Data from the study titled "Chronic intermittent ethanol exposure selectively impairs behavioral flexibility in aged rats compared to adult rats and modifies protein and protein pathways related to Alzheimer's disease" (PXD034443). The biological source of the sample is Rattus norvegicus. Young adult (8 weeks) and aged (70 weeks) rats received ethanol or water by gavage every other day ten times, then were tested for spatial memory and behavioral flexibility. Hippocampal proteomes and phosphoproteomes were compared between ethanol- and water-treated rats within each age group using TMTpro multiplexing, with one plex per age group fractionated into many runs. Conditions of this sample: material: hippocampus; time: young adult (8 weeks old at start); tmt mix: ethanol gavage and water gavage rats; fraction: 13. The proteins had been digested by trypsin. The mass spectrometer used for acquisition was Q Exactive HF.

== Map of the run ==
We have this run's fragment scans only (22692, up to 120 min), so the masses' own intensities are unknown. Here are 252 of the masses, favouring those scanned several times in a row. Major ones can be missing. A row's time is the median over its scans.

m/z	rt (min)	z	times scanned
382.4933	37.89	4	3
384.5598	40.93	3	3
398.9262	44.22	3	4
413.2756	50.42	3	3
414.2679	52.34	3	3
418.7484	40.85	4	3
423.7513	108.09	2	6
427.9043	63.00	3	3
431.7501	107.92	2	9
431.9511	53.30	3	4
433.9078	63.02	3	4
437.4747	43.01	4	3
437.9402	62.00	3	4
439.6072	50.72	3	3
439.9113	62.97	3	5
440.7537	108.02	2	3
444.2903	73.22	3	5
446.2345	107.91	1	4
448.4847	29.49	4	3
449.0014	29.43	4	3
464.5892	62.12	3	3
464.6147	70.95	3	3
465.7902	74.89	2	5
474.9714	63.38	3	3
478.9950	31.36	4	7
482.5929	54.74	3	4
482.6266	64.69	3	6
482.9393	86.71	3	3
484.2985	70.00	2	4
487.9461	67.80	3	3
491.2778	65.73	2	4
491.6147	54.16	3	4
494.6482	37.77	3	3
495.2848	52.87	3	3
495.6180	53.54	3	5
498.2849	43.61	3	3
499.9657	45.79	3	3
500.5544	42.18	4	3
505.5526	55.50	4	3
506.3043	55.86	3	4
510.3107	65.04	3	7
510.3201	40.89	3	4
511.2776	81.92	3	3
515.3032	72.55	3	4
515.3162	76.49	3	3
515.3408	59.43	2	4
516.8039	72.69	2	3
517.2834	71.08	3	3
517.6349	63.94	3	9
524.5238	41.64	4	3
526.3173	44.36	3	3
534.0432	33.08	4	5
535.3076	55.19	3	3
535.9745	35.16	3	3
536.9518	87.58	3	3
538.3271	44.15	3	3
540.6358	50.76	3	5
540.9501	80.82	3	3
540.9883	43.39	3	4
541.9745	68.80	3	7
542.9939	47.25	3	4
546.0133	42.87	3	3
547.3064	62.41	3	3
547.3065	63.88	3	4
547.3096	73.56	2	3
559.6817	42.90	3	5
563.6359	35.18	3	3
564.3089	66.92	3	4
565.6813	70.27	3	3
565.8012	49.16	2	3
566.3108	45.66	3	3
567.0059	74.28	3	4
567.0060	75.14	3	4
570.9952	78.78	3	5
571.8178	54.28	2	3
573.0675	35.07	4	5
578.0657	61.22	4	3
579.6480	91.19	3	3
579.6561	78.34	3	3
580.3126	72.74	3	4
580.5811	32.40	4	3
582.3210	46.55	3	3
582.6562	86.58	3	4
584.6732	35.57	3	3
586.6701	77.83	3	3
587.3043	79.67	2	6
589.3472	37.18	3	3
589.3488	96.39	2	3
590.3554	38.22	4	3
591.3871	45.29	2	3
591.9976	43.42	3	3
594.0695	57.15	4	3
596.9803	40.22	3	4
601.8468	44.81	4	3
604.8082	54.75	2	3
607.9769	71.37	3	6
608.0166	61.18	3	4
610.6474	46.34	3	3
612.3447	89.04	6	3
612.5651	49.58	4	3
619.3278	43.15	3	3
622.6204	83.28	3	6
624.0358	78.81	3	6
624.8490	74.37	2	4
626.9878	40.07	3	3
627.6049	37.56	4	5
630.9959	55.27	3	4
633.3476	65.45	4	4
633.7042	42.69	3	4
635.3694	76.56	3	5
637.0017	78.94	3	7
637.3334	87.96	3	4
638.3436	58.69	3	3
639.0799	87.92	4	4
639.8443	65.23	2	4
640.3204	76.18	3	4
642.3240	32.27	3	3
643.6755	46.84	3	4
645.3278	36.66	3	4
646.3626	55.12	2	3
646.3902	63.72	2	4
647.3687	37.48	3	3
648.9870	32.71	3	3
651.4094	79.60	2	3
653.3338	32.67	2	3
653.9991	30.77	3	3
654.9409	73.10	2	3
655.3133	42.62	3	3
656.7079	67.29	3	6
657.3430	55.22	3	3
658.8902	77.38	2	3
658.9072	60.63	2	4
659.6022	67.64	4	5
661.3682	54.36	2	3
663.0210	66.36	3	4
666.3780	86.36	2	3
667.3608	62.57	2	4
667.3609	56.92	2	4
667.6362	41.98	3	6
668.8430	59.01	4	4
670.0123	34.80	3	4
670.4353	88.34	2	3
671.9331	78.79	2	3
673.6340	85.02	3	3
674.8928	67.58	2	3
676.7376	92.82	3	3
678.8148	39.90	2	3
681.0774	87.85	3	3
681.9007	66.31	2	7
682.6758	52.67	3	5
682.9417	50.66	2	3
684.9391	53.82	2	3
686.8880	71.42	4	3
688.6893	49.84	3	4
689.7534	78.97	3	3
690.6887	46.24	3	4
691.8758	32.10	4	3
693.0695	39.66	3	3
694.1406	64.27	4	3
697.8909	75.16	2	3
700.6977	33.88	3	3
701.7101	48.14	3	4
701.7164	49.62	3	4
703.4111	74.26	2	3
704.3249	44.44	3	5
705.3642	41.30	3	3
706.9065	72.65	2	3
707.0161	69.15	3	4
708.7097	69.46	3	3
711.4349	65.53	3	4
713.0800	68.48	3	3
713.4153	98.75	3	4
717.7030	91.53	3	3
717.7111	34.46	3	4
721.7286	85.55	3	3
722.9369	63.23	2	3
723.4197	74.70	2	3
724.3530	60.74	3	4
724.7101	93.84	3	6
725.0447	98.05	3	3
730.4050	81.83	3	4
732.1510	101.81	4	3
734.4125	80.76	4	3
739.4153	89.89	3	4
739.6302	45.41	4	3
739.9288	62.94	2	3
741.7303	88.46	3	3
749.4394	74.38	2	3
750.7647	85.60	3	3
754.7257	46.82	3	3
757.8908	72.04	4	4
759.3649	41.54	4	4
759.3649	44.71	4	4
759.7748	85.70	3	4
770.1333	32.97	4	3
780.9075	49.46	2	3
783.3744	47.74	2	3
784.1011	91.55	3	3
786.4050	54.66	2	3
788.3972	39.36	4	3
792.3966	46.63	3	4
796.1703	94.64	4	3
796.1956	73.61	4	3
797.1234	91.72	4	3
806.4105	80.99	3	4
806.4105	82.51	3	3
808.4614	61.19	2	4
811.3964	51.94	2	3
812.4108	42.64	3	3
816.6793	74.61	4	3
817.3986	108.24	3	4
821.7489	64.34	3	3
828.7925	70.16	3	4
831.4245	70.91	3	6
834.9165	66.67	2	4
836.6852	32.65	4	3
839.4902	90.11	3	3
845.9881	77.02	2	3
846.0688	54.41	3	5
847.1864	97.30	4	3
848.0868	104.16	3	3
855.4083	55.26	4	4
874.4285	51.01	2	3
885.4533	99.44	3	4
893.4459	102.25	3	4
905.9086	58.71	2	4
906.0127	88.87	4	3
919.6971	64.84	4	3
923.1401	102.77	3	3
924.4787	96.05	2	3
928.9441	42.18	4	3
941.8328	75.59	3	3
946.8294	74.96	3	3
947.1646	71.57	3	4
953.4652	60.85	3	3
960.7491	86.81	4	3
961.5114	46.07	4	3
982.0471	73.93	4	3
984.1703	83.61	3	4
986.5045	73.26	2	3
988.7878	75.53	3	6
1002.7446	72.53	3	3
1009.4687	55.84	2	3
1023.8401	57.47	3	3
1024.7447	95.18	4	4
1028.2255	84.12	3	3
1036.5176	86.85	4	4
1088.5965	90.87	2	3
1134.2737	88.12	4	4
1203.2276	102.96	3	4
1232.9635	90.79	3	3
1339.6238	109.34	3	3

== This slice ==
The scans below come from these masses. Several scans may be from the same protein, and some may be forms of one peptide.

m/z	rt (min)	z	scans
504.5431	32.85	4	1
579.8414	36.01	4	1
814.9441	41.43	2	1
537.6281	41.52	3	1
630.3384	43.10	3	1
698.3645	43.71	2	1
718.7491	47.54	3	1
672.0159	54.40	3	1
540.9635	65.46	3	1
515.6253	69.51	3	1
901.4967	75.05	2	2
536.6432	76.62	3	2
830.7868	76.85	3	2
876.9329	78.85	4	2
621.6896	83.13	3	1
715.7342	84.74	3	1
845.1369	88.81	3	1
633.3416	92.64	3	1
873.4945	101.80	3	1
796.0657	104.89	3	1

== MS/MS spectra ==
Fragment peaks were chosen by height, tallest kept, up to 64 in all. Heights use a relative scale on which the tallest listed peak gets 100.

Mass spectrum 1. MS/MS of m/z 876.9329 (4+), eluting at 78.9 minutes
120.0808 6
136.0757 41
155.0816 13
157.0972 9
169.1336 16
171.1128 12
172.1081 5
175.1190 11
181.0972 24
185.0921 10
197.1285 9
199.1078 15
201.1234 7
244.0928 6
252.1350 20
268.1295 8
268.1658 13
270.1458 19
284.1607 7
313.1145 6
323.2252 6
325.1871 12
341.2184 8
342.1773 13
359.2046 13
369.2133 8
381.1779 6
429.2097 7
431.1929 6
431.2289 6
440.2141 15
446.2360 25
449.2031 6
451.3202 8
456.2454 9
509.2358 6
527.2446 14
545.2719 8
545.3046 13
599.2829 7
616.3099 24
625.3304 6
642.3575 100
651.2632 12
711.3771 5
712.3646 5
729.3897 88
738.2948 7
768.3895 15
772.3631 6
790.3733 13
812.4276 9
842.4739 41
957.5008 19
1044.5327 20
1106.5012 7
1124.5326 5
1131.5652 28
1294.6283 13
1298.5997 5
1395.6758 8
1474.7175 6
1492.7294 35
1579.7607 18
Top hit: SSPGLYNAPVQDSLQPTAVSPTYSSDISPVSPSR [very likely, 90%]
Source protein: Synaptopodin (Synpo, Q9Z327)
Annotation: immonium Y at 136.0757, internal PG at 155.0816, internal SP-CO at 157.0972, internal PV-CO at 169.1336, internal GL at 171.1128, y1 at 175.1190, internal PT-H2O at 181.0972, internal SP at 185.0921, internal PV at 197.1285, internal PT at 199.1078, internal SL at 201.1234, internal QD at 244.0928, internal PTA-H2O at 252.1350, internal PGL at 268.1658, internal PTA at 270.1458, internal VSP at 284.1607, internal PVQ at 325.1871, y3-NH3 at 342.1773, y3 at 359.2046, internal PTAV at 369.2133, y4-NH3 at 429.2097, internal PGLY at 431.2289, internal PVQD at 440.2141, y4 at 446.2360, internal SPTY at 449.2031, internal PTAVS at 456.2454, internal PVQDS at 527.2446, internal PGLYN at 545.2719, y5 at 545.3046, internal PGLYNA at 616.3099, y6-NH3 at 625.3304, y6 at 642.3575, internal PTYSSD at 651.2632, y7-H2O at 711.3771, y7-NH3 at 712.3646, y7 at 729.3897, b8-H2O at 772.3631, b8 at 790.3733, y8 at 842.4739, y9 at 957.5008, y10 at 1044.5327, y11 at 1131.5652, y12 at 1294.6283, b13-H2O at 1298.5997, y13 at 1395.6758, y14-H2O at 1474.7175, y14 at 1492.7294, y15 at 1579.7607

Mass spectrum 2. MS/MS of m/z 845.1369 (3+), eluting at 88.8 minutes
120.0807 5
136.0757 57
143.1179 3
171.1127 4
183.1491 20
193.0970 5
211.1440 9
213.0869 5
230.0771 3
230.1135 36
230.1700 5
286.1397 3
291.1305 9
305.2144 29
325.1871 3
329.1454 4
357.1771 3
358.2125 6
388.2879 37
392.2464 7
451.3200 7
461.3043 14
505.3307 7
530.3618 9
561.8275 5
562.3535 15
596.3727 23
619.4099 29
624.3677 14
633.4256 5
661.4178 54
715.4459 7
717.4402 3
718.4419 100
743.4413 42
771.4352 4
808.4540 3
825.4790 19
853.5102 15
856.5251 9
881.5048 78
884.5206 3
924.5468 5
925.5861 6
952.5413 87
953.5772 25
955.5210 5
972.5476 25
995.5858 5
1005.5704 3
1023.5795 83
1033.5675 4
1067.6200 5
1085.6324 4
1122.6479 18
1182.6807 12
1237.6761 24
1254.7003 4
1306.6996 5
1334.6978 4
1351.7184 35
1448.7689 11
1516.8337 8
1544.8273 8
Top hit: [+304.2071]-SLGVGYAAVDNPIFYK[+304.2071]PN [near certain, 99%]
Source protein: proton-translocating NAD(P)(+) transhydrogenase (Nnt, A0A8I6A0P0)
Annotation: immonium F at 120.0807, immonium Y at 136.0757, internal LG-CO at 143.1179, internal LG at 171.1127, internal PI-CO at 183.1491, internal PI at 211.1440, y2-NH3 at 213.0869, internal DN at 230.0771, y2 at 230.1135, internal AVD at 286.1397, tag ion at 305.2144, internal NPI at 325.1871, internal VDN at 329.1454, internal AAVD at 357.1771, internal PIF at 358.2125, b1 at 392.2464, b2 at 505.3307, internal K[+304.2071]P at 530.3618, b3 at 562.3535, internal YK[+304.2071] at 596.3727, a4 at 633.4256, b4 at 661.4178, b5 at 718.4419, internal FYK[+304.2071] at 743.4413, y4-NH3 at 808.4540, y4 at 825.4790, a6 at 853.5102, internal IFYK[+304.2071] at 856.5251, b6 at 881.5048, a7 at 924.5468, b7 at 952.5413, internal PIFYK[+304.2071] at 953.5772, y5-NH3 at 955.5210, y5 at 972.5476, a8 at 995.5858, b8-H2O at 1005.5704, b8 at 1023.5795, y6 at 1085.6324, b9 at 1122.6479, y7 at 1182.6807, b10 at 1237.6761, b11-NH3 at 1334.6978, b11 at 1351.7184, b12 at 1448.7689, b13-NH3 at 1544.8273

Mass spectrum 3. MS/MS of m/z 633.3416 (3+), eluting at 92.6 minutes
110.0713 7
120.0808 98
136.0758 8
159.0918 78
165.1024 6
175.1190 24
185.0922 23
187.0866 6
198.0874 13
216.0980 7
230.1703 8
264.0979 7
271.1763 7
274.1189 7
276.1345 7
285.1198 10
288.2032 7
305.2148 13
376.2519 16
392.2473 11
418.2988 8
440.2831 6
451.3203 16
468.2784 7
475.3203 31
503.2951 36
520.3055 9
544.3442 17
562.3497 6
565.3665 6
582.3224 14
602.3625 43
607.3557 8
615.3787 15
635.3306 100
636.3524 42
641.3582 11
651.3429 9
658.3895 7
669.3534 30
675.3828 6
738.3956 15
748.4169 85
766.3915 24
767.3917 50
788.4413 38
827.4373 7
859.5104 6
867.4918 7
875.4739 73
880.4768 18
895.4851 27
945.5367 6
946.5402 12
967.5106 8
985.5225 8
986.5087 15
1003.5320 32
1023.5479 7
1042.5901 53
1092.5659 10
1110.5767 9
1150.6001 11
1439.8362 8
Top hit: [+304.2071]-SQDLFQSWVSQLR [near certain, 99%]
Source protein: Oxysterol-binding protein (Osbpl7, A0ABK0L2K0)
Annotation: immonium F at 120.0808, immonium W at 159.0918, y1 at 175.1190, internal QS-H2O at 198.0874, internal QS at 216.0980, y2-NH3 at 271.1763, internal SW at 274.1189, internal FQ at 276.1345, y2 at 288.2032, tag ion at 305.2148, b1 at 392.2473, y4 at 503.2951, b2 at 520.3055, y5 at 602.3625, b3 at 635.3306, b4 at 748.4169, y6 at 788.4413, a5 at 867.4918, y7 at 875.4739, b5 at 895.4851, y8-H2O at 985.5225, y8-NH3 at 986.5087, y8 at 1003.5320, b6 at 1023.5479, b7-H2O at 1092.5659, b7 at 1110.5767, y9 at 1150.6001

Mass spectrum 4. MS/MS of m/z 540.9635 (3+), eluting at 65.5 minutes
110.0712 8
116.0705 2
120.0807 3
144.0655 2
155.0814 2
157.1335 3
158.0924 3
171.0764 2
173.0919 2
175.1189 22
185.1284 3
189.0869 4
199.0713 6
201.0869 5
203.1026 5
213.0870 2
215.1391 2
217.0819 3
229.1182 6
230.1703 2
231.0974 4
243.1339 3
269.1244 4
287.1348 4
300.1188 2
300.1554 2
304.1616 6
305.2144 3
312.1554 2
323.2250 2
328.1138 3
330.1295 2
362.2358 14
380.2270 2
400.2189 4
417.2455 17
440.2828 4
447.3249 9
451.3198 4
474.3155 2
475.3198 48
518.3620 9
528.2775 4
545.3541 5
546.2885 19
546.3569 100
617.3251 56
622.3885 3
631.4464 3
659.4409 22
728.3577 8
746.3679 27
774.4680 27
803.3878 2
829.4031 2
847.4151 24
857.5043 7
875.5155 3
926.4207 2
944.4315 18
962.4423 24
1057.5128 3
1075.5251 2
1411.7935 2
Top hit: [+304.2071]-GLALDTEAELER [near certain, 99%]
Source protein: Synaptosomal-associated protein 47 (Snap47, Q6P6S0)
Annotation: internal LA-CO at 157.1335, y1-NH3 at 158.0924, internal EA-CO at 173.0919, y1 at 175.1189, internal LA at 185.1284, internal DT-CO at 189.0869, internal DT-H2O at 199.0713, internal EA at 201.0869, internal TE-CO at 203.1026, internal TE-H2O at 213.0870, internal EL-CO at 215.1391, internal DT at 217.0819, internal LD at 229.1182, internal TE at 231.0974, internal EL at 243.1339, y2-NH3 at 287.1348, internal ALD at 300.1554, y2 at 304.1616, tag ion at 305.2144, internal EAE at 330.1295, b1 at 362.2358, y3-NH3 at 400.2189, y3 at 417.2455, a2 at 447.3249, b2 at 475.3198, a3 at 518.3620, y4-H2O at 528.2775, y4 at 546.2885, b3 at 546.3569, y5 at 617.3251, a4 at 631.4464, b4 at 659.4409, y6-H2O at 728.3577, y6 at 746.3679, b5 at 774.4680, y7-H2O at 829.4031, y7 at 847.4151, b6-H2O at 857.5043, b6 at 875.5155, y8-H2O at 944.4315, y8 at 962.4423, y9-H2O at 1057.5128, y9 at 1075.5251

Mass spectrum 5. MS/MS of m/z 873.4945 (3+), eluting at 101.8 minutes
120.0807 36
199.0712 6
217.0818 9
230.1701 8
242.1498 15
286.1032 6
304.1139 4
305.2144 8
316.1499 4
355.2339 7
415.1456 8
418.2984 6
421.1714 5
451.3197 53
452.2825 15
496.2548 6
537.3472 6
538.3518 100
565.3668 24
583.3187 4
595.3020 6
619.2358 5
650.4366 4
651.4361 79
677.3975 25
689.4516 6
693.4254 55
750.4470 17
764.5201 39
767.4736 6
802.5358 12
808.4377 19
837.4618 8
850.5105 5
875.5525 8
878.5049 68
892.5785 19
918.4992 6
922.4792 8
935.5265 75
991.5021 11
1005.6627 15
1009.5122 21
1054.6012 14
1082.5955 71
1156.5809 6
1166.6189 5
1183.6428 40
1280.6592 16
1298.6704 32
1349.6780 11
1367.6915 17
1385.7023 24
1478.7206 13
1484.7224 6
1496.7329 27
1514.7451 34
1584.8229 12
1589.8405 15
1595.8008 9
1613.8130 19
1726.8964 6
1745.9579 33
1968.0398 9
Top hit: [+304.2071]-FLQGQGFTDSEVLQLLSK[+304.2071] [near certain, 99%]
Source protein: Transcription termination factor 2, mitochondrial (Mterf2, Q5XIE2)
Annotation: immonium F at 120.0807, internal TD-H2O at 199.0712, internal TD at 217.0818, internal LQ at 242.1498, internal TDS-H2O at 286.1032, internal TDS at 304.1139, tag ion at 305.2144, internal SEV at 316.1499, internal LQL at 355.2339, internal GFTD at 421.1714, y1 at 451.3197, b1 at 452.2825, y2 at 538.3518, b2 at 565.3668, y3 at 651.4361, b3 at 693.4254, b4 at 750.4470, y4 at 764.5201, a5 at 850.5105, y5-NH3 at 875.5525, b5 at 878.5049, y5 at 892.5785, b6-NH3 at 918.4992, b6 at 935.5265, y6 at 1005.6627, a7 at 1054.6012, b7 at 1082.5955, b8-NH3 at 1166.6189, b8 at 1183.6428, b9-H2O at 1280.6592, b9 at 1298.6704, b10-H2O at 1367.6915, b10 at 1385.7023, b11-H2O at 1496.7329, b11 at 1514.7451, b12-H2O at 1595.8008, b12 at 1613.8130, b13 at 1726.8964, b15 at 1968.0398

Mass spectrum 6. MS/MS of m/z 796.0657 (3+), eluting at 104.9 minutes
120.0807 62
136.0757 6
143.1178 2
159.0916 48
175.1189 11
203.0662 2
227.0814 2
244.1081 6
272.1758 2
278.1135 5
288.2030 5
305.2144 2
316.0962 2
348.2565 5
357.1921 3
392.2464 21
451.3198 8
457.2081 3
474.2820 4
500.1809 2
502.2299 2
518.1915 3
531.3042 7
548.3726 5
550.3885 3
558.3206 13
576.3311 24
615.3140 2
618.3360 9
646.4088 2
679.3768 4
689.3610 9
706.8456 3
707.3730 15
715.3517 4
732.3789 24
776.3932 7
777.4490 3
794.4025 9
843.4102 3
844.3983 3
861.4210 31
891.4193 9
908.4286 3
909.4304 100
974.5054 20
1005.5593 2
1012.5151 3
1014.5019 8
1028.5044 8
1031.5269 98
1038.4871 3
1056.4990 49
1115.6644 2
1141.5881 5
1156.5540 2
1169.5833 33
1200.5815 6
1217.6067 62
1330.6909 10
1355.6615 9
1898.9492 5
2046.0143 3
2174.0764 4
Top hit: [+304.2071]-SPSMSDFLWGLENSGWLR [near certain, 99%]
Source protein: Myotubularin related protein 7 (Mtmr7, A0A8I6GGY0)
Annotation: immonium F at 120.0807, immonium W at 159.0916, y1 at 175.1189, internal SD at 203.0662, internal WG at 244.1081, y2 at 288.2030, tag ion at 305.2144, internal LWG at 357.1921, b1 at 392.2464, y3 at 474.2820, internal PSMSD at 518.1915, y4 at 531.3042, b3-H2O at 558.3206, b3 at 576.3311, y5 at 618.3360, a4 at 679.3768, b4-H2O at 689.3610, b4 at 707.3730, y6-NH3 at 715.3517, y6 at 732.3789, b5-H2O at 776.3932, b5 at 794.4025, y7-H2O at 843.4102, y7-NH3 at 844.3983, y7 at 861.4210, b6-H2O at 891.4193, b6 at 909.4304, y8 at 974.5054, y9-NH3 at 1014.5019, a7 at 1028.5044, y9 at 1031.5269, b7-H2O at 1038.4871, b7 at 1056.4990, a8 at 1141.5881, b8 at 1169.5833, y10-NH3 at 1200.5815, y10 at 1217.6067, y11 at 1330.6909, b9 at 1355.6615

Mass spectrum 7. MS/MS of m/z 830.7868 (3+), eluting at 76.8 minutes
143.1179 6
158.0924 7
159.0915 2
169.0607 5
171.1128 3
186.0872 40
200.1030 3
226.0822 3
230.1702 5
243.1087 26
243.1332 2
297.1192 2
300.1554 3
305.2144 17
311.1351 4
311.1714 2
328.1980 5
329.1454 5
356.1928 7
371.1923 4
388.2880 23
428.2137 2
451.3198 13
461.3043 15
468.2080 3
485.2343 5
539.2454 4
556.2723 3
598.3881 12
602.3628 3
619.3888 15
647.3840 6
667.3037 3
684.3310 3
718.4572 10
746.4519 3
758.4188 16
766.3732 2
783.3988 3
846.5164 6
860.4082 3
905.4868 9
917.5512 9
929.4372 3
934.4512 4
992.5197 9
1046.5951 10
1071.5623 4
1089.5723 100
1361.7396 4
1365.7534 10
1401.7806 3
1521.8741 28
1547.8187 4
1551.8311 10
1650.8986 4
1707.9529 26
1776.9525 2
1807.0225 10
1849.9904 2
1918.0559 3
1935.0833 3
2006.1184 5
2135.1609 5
Top hit: NAGIEAQVWK[+304.2071]PSFC[+57.0215]FK[+304.2071] [near certain, 99%]
Source protein: Synaptopodin (Synpo, Q9Z327)
Annotation: internal GI-CO at 143.1179, a2 at 158.0924, immonium W at 159.0915, b2-NH3 at 169.0607, internal GI at 171.1128, b2 at 186.0872, internal AQ at 200.1030, b3-NH3 at 226.0822, b3 at 243.1087, internal IE at 243.1332, internal GIE at 300.1554, tag ion at 305.2144, internal EAQ-H2O at 311.1351, a4 at 328.1980, internal EAQ at 329.1454, b4 at 356.1928, internal AGIE at 371.1923, internal EAQV at 428.2137, y1 at 451.3198, b5-NH3 at 468.2080, b5 at 485.2343, b6-NH3 at 539.2454, b6 at 556.2723, y2 at 598.3881, internal WK[+304.2071] at 619.3888, b7-NH3 at 667.3037, b7 at 684.3310, internal VWK[+304.2071] at 718.4572, y3 at 758.4188, b8-NH3 at 766.3732, b8 at 783.3988, internal QVWK[+304.2071] at 846.5164, y4 at 905.4868, y5 at 992.5197, y6-H2O at 1071.5623, y6 at 1089.5723, b10 at 1401.7806, y7 at 1521.8741, y8 at 1707.9529, y9 at 1807.0225, y10-NH3 at 1918.0559, y10 at 1935.0833, y11 at 2006.1184, y12 at 2135.1609

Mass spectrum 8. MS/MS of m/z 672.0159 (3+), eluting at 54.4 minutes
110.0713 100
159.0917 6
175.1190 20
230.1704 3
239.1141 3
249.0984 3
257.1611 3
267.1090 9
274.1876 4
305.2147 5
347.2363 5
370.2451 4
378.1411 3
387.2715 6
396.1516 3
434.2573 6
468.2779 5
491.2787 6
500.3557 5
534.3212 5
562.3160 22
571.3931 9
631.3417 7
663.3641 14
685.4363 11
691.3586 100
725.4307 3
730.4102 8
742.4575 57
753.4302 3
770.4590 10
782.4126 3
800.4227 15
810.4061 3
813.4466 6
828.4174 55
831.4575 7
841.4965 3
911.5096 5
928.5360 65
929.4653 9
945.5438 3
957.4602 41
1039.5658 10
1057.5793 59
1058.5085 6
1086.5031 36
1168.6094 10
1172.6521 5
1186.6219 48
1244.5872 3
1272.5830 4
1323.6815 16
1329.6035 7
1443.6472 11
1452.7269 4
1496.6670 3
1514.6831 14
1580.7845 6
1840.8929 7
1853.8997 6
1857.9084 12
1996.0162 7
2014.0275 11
Top hit: [+304.2071]-EGAEHEEWGNAILVR [near certain, 99%]
Source protein: Peptidylglycine alpha-amidating monooxygenase (Pam, P14925)
Annotation: immonium H at 110.0713, immonium W at 159.0917, y1 at 175.1190, internal EH-CO at 239.1141, internal EH-H2O at 249.0984, y2-NH3 at 257.1611, internal EH at 267.1090, y2 at 274.1876, tag ion at 305.2147, y3-NH3 at 370.2451, internal EHE-H2O at 378.1411, y3 at 387.2715, internal EHE at 396.1516, b1 at 434.2573, b2 at 491.2787, y4 at 500.3557, a3 at 534.3212, b3 at 562.3160, y5 at 571.3931, a4 at 663.3641, y6 at 685.4363, b4 at 691.3586, y7-NH3 at 725.4307, y7 at 742.4575, a5 at 800.4227, b5-H2O at 810.4061, b5 at 828.4174, y8-NH3 at 911.5096, y8 at 928.5360, a6 at 929.4653, b6 at 957.4602, y9-H2O at 1039.5658, y9 at 1057.5793, a7 at 1058.5085, b7 at 1086.5031, y10-H2O at 1168.6094, y10 at 1186.6219, a8 at 1244.5872, b8 at 1272.5830, y11 at 1323.6815, b9 at 1329.6035, b10 at 1443.6472, y12 at 1452.7269, b11-H2O at 1496.6670, b11 at 1514.6831, y14 at 1580.7845, precursor at 2014.0275

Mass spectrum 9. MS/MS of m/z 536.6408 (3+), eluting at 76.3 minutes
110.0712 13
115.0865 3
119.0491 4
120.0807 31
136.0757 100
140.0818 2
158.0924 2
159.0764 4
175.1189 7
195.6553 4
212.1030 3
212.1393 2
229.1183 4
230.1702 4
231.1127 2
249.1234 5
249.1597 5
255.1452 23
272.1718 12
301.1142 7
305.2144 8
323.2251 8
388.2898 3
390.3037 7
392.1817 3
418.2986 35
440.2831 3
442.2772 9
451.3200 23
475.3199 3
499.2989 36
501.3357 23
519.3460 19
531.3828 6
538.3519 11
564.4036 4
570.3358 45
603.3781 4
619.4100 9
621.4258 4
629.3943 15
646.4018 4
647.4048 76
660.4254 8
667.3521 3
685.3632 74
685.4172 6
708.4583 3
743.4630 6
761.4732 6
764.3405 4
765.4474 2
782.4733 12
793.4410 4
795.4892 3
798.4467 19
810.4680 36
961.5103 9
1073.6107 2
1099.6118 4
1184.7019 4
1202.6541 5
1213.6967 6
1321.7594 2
Top hit: [+304.2071]-ITQYLDAGGIPR [near certain, 99%]
Source protein: Calcium/calmodulin-dependent protein kinase type II subunit alpha (Camk2a, P11275)
Annotation: immonium Y at 136.0757, y1-NH3 at 158.0924, y1 at 175.1189, internal LD at 229.1183, y2-NH3 at 255.1452, y2 at 272.1718, internal DAGG at 301.1142, tag ion at 305.2144, a1 at 390.3037, internal YLD at 392.1817, b1 at 418.2986, y4 at 442.2772, y5 at 499.2989, b2-H2O at 501.3357, b2 at 519.3460, y6 at 570.3358, a3 at 619.4100, b3-H2O at 629.3943, b3 at 647.4048, y7-H2O at 667.3521, y7 at 685.3632, a4 at 782.4733, b4-NH3 at 793.4410, y8 at 798.4467, b4 at 810.4680, y9 at 961.5103

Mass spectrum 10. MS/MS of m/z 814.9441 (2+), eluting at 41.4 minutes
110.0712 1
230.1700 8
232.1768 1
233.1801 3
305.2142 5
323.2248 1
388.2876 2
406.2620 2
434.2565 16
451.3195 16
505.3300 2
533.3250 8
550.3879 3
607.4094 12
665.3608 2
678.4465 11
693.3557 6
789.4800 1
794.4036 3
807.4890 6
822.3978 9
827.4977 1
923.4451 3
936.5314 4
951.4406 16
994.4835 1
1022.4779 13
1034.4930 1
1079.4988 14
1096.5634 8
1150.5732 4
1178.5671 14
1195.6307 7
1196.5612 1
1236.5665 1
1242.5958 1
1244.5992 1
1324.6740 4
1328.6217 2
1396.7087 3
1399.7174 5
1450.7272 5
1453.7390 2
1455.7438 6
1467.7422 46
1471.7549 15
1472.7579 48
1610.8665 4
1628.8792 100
Top hit: [+304.2071]-EVC[+57.0215]EEAGVK[+304.2071] [near certain, 99%]
Source protein: Diphosphoinositol polyphosphate phosphohydrolase 1 (Nudt3, Q566C7)
Annotation: tag ion at 305.2142, a1 at 406.2620, b1 at 434.2565, y1 at 451.3195, a2 at 505.3300, b2 at 533.3250, y2 at 550.3879, y3 at 607.4094, a3 at 665.3608, y4 at 678.4465, b3 at 693.3557, y5-H2O at 789.4800, a4 at 794.4036, y5 at 807.4890, b4 at 822.3978, a5 at 923.4451, y6 at 936.5314, b5 at 951.4406, a6 at 994.4835, b6 at 1022.4779, b7 at 1079.4988, y7 at 1096.5634, a8 at 1150.5732, b8 at 1178.5671, y8 at 1195.6307, precursor at 1628.8792

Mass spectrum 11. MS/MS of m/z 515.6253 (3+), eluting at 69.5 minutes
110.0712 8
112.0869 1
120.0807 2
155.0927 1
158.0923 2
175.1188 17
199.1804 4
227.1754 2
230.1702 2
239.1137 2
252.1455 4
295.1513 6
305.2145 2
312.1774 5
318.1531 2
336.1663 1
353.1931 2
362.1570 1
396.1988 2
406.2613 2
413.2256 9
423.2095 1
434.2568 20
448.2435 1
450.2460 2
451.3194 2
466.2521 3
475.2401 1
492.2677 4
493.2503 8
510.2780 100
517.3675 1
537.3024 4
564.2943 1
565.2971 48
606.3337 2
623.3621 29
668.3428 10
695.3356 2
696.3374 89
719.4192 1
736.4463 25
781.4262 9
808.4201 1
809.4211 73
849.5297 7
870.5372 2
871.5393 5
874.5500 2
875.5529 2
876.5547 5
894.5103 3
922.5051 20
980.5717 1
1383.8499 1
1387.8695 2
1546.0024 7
Top hit: [+304.2071]-EMMLLLPTHR [near certain, 99%]
Source protein: Dedicator of cyto-kinesis 3 (Dock3, F1M4N6)
Annotation: immonium H at 110.0712, immonium R-NH3 at 112.0869, y1-NH3 at 158.0923, y1 at 175.1188, internal LL-CO at 199.1804, internal LL at 227.1754, internal TH at 239.1137, y2-NH3 at 295.1513, tag ion at 305.2145, y2 at 312.1774, internal PTH-H2O at 318.1531, internal PTH at 336.1663, y3-NH3 at 396.1988, a1 at 406.2613, y3 at 413.2256, b1 at 434.2568, y4-H2O at 492.2677, y4-NH3 at 493.2503, y4 at 510.2780, a2 at 537.3024, b2 at 565.2971, y5-NH3 at 606.3337, y5 at 623.3621, a3 at 668.3428, b3 at 696.3374, y6-NH3 at 719.4192, y6 at 736.4463, a4 at 781.4262, b4 at 809.4211, y7 at 849.5297, a5 at 894.5103, b5 at 922.5051, y8 at 980.5717

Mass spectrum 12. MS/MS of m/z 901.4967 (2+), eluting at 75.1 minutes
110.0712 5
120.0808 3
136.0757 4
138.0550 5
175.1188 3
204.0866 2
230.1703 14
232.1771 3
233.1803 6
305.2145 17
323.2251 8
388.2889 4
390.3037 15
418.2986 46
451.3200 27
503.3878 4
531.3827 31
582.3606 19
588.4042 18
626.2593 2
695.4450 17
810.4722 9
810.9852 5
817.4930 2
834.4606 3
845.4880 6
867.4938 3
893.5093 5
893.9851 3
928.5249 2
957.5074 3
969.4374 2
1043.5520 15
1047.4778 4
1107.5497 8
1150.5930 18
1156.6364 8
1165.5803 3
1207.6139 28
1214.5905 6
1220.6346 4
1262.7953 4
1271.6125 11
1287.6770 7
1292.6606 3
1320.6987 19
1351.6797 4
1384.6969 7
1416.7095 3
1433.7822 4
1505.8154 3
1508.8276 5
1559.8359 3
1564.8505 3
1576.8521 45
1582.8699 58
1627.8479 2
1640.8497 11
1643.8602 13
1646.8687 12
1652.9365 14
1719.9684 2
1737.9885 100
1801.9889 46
Top hit: [+304.2071]-LLGPC[+57.0215]M[+15.9949]DIMK[+304.2071] [near certain, 99%]
Source protein: cAMP-dependent protein kinase type II-alpha regulatory subunit (Prkar2a, P12368)
Annotation: tag ion at 305.2145, a1 at 390.3037, b1 at 418.2986, y1 at 451.3200, a2 at 503.3878, b2 at 531.3827, y2 at 582.3606, b3 at 588.4042, y3 at 695.4450, y4 at 810.4722, a5 at 817.4930, b5 at 845.4880, y5-CH4SO at 893.5093, b6-CH4SO at 928.5249, y5 at 957.5074, b7-CH4SO at 1043.5520, b7 at 1107.5497, y7-CH4SO at 1150.5930, b8-CH4SO at 1156.6364, y8-CH4SO at 1207.6139, y7 at 1214.5905, b8 at 1220.6346, y8 at 1271.6125, b9-CH4SO at 1287.6770, y9-CH4SO at 1320.6987, b9 at 1351.6797, y9 at 1384.6969, precursor at 1801.9889

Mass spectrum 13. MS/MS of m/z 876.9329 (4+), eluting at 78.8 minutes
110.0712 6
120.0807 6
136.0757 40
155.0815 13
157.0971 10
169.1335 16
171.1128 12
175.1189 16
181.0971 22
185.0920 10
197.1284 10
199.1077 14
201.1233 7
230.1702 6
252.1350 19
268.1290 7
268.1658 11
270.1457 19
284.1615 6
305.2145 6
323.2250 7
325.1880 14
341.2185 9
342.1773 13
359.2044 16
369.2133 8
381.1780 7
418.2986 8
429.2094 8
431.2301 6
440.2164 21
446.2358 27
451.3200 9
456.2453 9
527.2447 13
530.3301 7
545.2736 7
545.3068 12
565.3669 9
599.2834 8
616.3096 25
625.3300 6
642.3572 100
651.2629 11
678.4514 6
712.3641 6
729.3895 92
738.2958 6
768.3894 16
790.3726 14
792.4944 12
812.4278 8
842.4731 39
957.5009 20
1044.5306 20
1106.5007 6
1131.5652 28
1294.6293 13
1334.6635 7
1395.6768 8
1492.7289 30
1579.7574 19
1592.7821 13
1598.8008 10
Same precursor as scan 1 and at about the same time. Recurring here: scan 1's y8, y9, y10, y11, y12, y13, y14 and y15.
Top hit: SSPGLYNAPVQDSLQPTAVSPTYSSDISPVSPSR [very likely, 90%]
Source protein: Synaptopodin (Synpo, Q9Z327)
Annotation: immonium Y at 136.0757, internal PG at 155.0815, internal SP-CO at 157.0971, internal PV-CO at 169.1335, internal GL at 171.1128, y1 at 175.1189, internal PT-H2O at 181.0971, internal SP at 185.0920, internal PV at 197.1284, internal PT at 199.1077, internal SL at 201.1233, internal PTA-H2O at 252.1350, internal PGL at 268.1658, internal PTA at 270.1457, internal VSP at 284.1615, internal PVQ at 325.1880, y3-NH3 at 342.1773, y3 at 359.2044, internal PTAV at 369.2133, y4-NH3 at 429.2094, internal PGLY at 431.2301, internal PVQD at 440.2164, y4 at 446.2358, internal PTAVS at 456.2453, internal PVQDS at 527.2447, internal PGLYN at 545.2736, y5 at 545.3068, internal PGLYNA at 616.3096, y6-NH3 at 625.3300, y6 at 642.3572, internal PTYSSD at 651.2629, y7-NH3 at 712.3641, y7 at 729.3895, b8 at 790.3726, y8 at 842.4731, y9 at 957.5009, y10 at 1044.5306, y11 at 1131.5652, y12 at 1294.6293, y13 at 1395.6768, y14 at 1492.7289, y15 at 1579.7574

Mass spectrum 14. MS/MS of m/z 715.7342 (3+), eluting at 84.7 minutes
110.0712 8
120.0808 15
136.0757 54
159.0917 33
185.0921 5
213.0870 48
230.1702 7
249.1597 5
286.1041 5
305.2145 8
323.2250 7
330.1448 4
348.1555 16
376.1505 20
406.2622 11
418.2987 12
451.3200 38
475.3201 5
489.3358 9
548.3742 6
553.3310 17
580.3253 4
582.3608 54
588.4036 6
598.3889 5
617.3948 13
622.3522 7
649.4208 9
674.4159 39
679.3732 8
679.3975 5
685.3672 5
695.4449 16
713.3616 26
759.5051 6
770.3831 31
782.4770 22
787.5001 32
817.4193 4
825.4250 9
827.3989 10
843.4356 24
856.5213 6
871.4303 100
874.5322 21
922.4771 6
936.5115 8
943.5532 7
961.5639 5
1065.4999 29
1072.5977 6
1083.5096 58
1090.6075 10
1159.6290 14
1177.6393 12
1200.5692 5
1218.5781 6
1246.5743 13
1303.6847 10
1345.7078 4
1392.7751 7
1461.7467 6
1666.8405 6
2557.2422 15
Top hit: [+304.2071]-IAQGLSSESWSIMK[+304.2071] [near certain, 99%]
Source protein: Sterol regulatory element-binding protein cleavage-activating protein (Scap, A2RRU4)
Annotation: immonium W at 159.0917, tag ion at 305.2145, b1 at 418.2987, y1 at 451.3200, b2 at 489.3358, y2 at 582.3608, b3 at 617.3948, b4 at 674.4159, y3 at 695.4449, a5 at 759.5051, y4 at 782.4770, b5 at 787.5001, b6-H2O at 856.5213, b6 at 874.5322, b7-H2O at 943.5532, b7 at 961.5639, b8-H2O at 1072.5977, b8 at 1090.6075, b9-H2O at 1159.6290, b9 at 1177.6393, b10-H2O at 1345.7078

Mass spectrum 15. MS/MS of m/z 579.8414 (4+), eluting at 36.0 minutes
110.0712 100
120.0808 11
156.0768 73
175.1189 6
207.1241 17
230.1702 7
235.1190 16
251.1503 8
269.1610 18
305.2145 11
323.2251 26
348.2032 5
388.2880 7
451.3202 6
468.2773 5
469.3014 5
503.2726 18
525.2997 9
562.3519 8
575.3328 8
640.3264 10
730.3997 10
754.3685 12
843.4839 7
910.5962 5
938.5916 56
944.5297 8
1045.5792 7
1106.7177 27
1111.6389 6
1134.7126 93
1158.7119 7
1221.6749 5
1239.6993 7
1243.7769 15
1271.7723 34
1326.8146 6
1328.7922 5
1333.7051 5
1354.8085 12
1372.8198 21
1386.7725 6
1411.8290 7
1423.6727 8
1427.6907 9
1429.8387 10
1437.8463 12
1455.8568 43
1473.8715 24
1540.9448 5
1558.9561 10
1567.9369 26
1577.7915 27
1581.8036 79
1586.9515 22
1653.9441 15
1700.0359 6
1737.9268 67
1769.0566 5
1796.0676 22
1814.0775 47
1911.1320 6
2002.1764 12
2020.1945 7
Top hit: [+304.2071]-NSK[+304.2071]PVHTTILNPHIH [near certain, 99%]
Source protein: Calcium/calmodulin-dependent protein kinase type II subunit alpha (Camk2a, P11275)
Annotation: immonium H at 110.0712, y1 at 156.0768, internal PH-CO at 207.1241, internal PH at 235.1190, y2-H2O at 251.1503, y2 at 269.1610, tag ion at 305.2145, internal PHI at 348.2032, y4 at 503.2726, precursor-H2O^4+ at 575.3328, y6 at 730.3997, y7 at 843.4839, a3 at 910.5962, b3 at 938.5916, y8 at 944.5297, y9 at 1045.5792, a5 at 1106.7177, b5 at 1134.7126, a6 at 1243.7769, b6 at 1271.7723, b7-H2O at 1354.8085, b7 at 1372.8198, b8-H2O at 1455.8568, b8 at 1473.8715, a9 at 1558.9561, b9 at 1586.9515, b10 at 1700.0359, b11-H2O at 1796.0676, b11 at 1814.0775, b12 at 1911.1320

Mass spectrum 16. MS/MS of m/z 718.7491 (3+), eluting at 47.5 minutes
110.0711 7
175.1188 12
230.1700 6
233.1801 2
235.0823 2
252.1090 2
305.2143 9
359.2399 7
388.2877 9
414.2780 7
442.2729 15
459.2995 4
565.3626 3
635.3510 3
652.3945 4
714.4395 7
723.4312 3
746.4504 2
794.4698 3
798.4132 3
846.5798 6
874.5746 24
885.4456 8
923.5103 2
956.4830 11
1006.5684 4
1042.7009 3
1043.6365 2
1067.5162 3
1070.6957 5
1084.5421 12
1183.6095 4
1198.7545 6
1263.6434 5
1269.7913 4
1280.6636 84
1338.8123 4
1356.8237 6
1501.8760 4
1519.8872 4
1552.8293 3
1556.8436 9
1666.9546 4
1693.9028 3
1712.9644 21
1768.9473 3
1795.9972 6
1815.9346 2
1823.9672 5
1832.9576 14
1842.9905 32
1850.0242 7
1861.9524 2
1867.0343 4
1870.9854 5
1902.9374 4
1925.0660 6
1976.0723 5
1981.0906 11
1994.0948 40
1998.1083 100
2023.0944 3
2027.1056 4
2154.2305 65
Top hit: [+304.2071]-HK[+304.2071]PVQASYFEALR [near certain, 99%]
Source protein: Diphosphoinositol polyphosphate phosphohydrolase 1 (Nudt3, Q566C7)
Annotation: immonium H at 110.0711, y1 at 175.1188, tag ion at 305.2143, y3 at 359.2399, a1 at 414.2780, b1 at 442.2729, y5 at 635.3510, y6 at 798.4132, a2 at 846.5798, b2 at 874.5746, y7 at 885.4456, y8 at 956.4830, a4 at 1042.7009, y9-NH3 at 1067.5162, b4 at 1070.6957, y9 at 1084.5421, y10 at 1183.6095, b5 at 1198.7545, y11-NH3 at 1263.6434, b6 at 1269.7913, y11 at 1280.6636, b7-H2O at 1338.8123, b7 at 1356.8237, b8-H2O at 1501.8760, b8 at 1519.8872, b9 at 1666.9546, y12 at 1712.9644, b10 at 1795.9972, b11 at 1867.0343, precursor at 2154.2305

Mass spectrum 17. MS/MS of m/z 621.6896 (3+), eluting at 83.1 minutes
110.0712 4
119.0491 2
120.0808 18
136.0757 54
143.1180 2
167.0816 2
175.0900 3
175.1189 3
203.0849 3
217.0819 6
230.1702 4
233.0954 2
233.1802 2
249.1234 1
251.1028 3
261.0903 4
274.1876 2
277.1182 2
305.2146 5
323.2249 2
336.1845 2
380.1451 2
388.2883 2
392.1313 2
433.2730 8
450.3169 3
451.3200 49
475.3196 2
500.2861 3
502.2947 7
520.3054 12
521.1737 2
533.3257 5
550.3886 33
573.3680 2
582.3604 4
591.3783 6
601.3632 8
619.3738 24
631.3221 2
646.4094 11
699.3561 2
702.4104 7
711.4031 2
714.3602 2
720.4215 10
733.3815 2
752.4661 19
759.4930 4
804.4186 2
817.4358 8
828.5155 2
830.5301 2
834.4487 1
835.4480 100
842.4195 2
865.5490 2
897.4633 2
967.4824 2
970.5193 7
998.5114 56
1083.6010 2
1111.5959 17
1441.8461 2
Top hit: [+304.2071]-QSVTDYLMAVK[+304.2071] [near certain, 99%]
Source protein: Myotubularin related protein 7 (Mtmr7, A0A8I6GGY0)
Annotation: immonium Y at 136.0757, internal MA-CO at 175.0900, internal MA at 203.0849, internal TD at 217.0819, tag ion at 305.2146, internal TDY at 380.1451, b1 at 433.2730, y1 at 451.3200, b2-H2O at 502.2947, b2 at 520.3054, y2 at 550.3886, a3 at 591.3783, b3-H2O at 601.3632, b3 at 619.3738, b4-H2O at 702.4104, b4 at 720.4215, y4 at 752.4661, b5-H2O at 817.4358, b5 at 835.4480, y5 at 865.5490, a6 at 970.5193, b6 at 998.5114, a7 at 1083.6010, b7 at 1111.5959
Apparently also in the isolation window: [+304.2071]-LDLIAQQMM[+15.9949]PEVR [z=3] - y1 at 175.1189, y2 at 274.1876, y4 at 500.2861, b2 at 533.3257, b3 at 646.4094, b4 at 759.4930, b5 at 830.5301

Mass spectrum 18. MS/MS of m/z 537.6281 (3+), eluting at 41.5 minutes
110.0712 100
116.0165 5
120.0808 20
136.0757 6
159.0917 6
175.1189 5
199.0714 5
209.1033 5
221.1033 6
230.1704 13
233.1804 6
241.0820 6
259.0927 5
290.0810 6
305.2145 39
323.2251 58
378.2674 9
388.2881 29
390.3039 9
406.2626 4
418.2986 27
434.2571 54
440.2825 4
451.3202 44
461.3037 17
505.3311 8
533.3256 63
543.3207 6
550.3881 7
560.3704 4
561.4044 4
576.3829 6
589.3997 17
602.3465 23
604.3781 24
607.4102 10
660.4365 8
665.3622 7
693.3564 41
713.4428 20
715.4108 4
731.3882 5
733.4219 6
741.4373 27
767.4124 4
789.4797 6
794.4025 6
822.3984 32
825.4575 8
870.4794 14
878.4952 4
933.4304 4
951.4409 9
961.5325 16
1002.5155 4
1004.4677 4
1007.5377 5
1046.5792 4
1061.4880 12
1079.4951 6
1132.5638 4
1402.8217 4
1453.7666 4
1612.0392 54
Top hit: none found

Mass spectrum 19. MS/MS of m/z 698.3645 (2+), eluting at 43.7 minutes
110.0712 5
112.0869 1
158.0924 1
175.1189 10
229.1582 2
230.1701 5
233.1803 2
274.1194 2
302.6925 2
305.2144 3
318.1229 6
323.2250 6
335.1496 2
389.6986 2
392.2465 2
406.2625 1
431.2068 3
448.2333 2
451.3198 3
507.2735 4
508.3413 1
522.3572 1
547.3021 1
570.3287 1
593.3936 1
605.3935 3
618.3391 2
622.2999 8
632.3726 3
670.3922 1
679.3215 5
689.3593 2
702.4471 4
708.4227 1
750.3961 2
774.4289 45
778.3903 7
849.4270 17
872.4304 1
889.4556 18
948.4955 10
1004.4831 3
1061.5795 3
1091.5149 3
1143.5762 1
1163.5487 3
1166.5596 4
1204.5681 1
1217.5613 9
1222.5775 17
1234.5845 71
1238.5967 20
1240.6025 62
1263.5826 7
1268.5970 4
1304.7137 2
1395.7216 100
Top hit: [+304.2071]-SDDGVAVIC[+57.0215]R [near certain, 99%]
Source protein: Cell adhesion molecule 2 (Cadm2, Q1WIM2)
Annotation: immonium R-NH3 at 112.0869, y1-NH3 at 158.0924, y1 at 175.1189, tag ion at 305.2144, y2-NH3 at 318.1229, y2 at 335.1496, b1 at 392.2465, y3-NH3 at 431.2068, y3 at 448.2333, b2 at 507.2735, y4 at 547.3021, y5 at 618.3391, b3 at 622.2999, b4 at 679.3215, precursor-H2O^2+ at 689.3593, a5 at 750.3961, y7 at 774.4289, b5 at 778.3903, b6 at 849.4270, y8-NH3 at 872.4304, y8 at 889.4556, b7 at 948.4955, y9 at 1004.4831, b8 at 1061.5795, precursor at 1395.7216

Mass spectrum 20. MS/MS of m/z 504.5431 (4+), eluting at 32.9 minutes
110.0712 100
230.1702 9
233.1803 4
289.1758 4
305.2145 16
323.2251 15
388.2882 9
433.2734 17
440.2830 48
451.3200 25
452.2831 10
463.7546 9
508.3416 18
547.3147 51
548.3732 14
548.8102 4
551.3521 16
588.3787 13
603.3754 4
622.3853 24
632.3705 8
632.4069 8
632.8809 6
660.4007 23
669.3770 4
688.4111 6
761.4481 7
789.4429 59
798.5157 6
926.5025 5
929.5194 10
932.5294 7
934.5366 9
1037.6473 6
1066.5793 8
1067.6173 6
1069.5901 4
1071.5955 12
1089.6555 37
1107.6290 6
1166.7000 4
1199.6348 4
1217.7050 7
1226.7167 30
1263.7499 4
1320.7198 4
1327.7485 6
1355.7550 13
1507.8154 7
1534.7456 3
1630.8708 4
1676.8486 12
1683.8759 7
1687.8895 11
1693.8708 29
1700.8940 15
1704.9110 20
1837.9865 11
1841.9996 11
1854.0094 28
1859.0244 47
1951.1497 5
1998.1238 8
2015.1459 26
Top hit: [+304.2071]-FVHPEM[+15.9949]RPLHK[+304.2071] [likely, 80%]
Source protein: Dedicator of cyto-kinesis 3 (Dock3, F1M4N6), if the peptide is right
Annotation: immonium H at 110.0712, tag ion at 305.2145, y1 at 451.3200, b1 at 452.2831, b2 at 551.3521, y2 at 588.3787, b3 at 688.4111, y4 at 798.5157, y6-CH4SO at 1037.6473, y7-CH4SO at 1166.7000, b7-H2O at 1199.6348, y8-CH4SO at 1263.7499, y8 at 1327.7485, precursor at 2015.1459

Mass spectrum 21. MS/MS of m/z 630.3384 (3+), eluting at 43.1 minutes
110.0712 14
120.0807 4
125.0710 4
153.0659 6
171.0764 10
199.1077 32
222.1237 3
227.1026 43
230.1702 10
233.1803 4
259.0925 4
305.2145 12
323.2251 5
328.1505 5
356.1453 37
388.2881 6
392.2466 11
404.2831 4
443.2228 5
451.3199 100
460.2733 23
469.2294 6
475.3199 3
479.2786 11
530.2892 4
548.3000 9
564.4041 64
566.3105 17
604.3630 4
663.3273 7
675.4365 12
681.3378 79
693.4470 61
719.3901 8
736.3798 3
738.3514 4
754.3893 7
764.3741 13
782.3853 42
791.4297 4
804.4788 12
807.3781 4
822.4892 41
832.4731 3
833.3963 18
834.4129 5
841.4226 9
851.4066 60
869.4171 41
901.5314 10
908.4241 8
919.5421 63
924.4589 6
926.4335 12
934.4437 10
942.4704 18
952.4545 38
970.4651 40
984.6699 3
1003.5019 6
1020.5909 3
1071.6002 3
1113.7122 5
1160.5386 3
Top hit: [+304.2071]-SSSDTSTPEELK[+304.2071] [near certain, 99%]
Source protein: BTB/POZ domain-containing protein 8 (Btbd8, D4A0X3)
Annotation: internal TP at 199.1077, internal PE at 227.1026, internal EE at 259.0925, tag ion at 305.2145, internal TPE at 328.1505, internal PEE at 356.1453, b1 at 392.2466, y1 at 451.3199, y5^2+ at 460.2733, internal PEEL at 469.2294, b2 at 479.2786, b3-H2O at 548.3000, y2 at 564.4041, b3 at 566.3105, b4-H2O at 663.3273, y3-H2O at 675.4365, b4 at 681.3378, y3 at 693.4470, a5 at 754.3893, b5-H2O at 764.3741, b5 at 782.3853, y4-H2O at 804.4788, y4 at 822.4892, a6 at 841.4226, b6-H2O at 851.4066, b6 at 869.4171, y5-H2O at 901.5314, y5 at 919.5421, a7 at 942.4704, b7-H2O at 952.4545, b7 at 970.4651, y6 at 1020.5909

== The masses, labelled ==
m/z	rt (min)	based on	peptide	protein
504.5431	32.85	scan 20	[+304.2071]-FVHPEM[+15.9949]RPLHK[+304.2071] (uncertain)	Dock3, if the peptide is right
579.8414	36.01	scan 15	[+304.2071]-NSK[+304.2071]PVHTTILNPHIH	Camk2a
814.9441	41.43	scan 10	[+304.2071]-EVC[+57.0215]EEAGVK[+304.2071]	Nudt3
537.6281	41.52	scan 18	unknown	-
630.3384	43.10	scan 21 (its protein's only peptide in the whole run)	[+304.2071]-SSSDTSTPEELK[+304.2071]	Btbd8 (rests on one peptide)
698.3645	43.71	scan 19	[+304.2071]-SDDGVAVIC[+57.0215]R	Cadm2
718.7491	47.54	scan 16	[+304.2071]-HK[+304.2071]PVQASYFEALR	Nudt3
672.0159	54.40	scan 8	[+304.2071]-EGAEHEEWGNAILVR	Pam
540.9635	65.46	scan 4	[+304.2071]-GLALDTEAELER	Snap47
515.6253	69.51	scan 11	[+304.2071]-EMMLLLPTHR	Dock3
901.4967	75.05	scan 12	[+304.2071]-LLGPC[+57.0215]M[+15.9949]DIMK[+304.2071]	Prkar2a
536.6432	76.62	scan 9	[+304.2071]-ITQYLDAGGIPR	Camk2a
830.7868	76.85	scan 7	NAGIEAQVWK[+304.2071]PSFC[+57.0215]FK[+304.2071]	Synpo
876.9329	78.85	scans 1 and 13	SSPGLYNAPVQDSLQPTAVSPTYSSDISPVSPSR	Synpo
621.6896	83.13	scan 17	[+304.2071]-QSVTDYLMAVK[+304.2071]	Mtmr7
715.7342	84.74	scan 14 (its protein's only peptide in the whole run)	[+304.2071]-IAQGLSSESWSIMK[+304.2071]	Scap (rests on one peptide)
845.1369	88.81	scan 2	[+304.2071]-SLGVGYAAVDNPIFYK[+304.2071]PN	Nnt
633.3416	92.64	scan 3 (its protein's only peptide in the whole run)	[+304.2071]-SQDLFQSWVSQLR	Osbpl7 (rests on one peptide)
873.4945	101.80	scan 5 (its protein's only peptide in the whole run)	[+304.2071]-FLQGQGFTDSEVLQLLSK[+304.2071]	Mterf2 (rests on one peptide)
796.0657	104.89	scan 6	[+304.2071]-SPSMSDFLWGLENSGWLR	Mtmr7

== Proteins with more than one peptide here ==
- Scans 1, 7 and 13: 2 peptides of Synaptopodin (Synpo, Q9Z327). These scans cover residues 865-898 and 916-931 of its 931 residues.
- Scans 6 and 17: 2 peptides of Myotubularin related protein 7 (Mtmr7, A0A8I6GGY0). These scans cover residues 318-335 and 539-549 of its 684 residues.
- Scans 9 and 15: 2 peptides of Calcium/calmodulin-dependent protein kinase type II subunit alpha (Camk2a, P11275). These scans cover residues 406-420 and 434-445 of its 478 residues.
- Scans 10 and 16: 2 peptides of Diphosphoinositol polyphosphate phosphohydrolase 1 (Nudt3, Q566C7). These scans cover residues 66-74 and 132-144 of its 168 residues.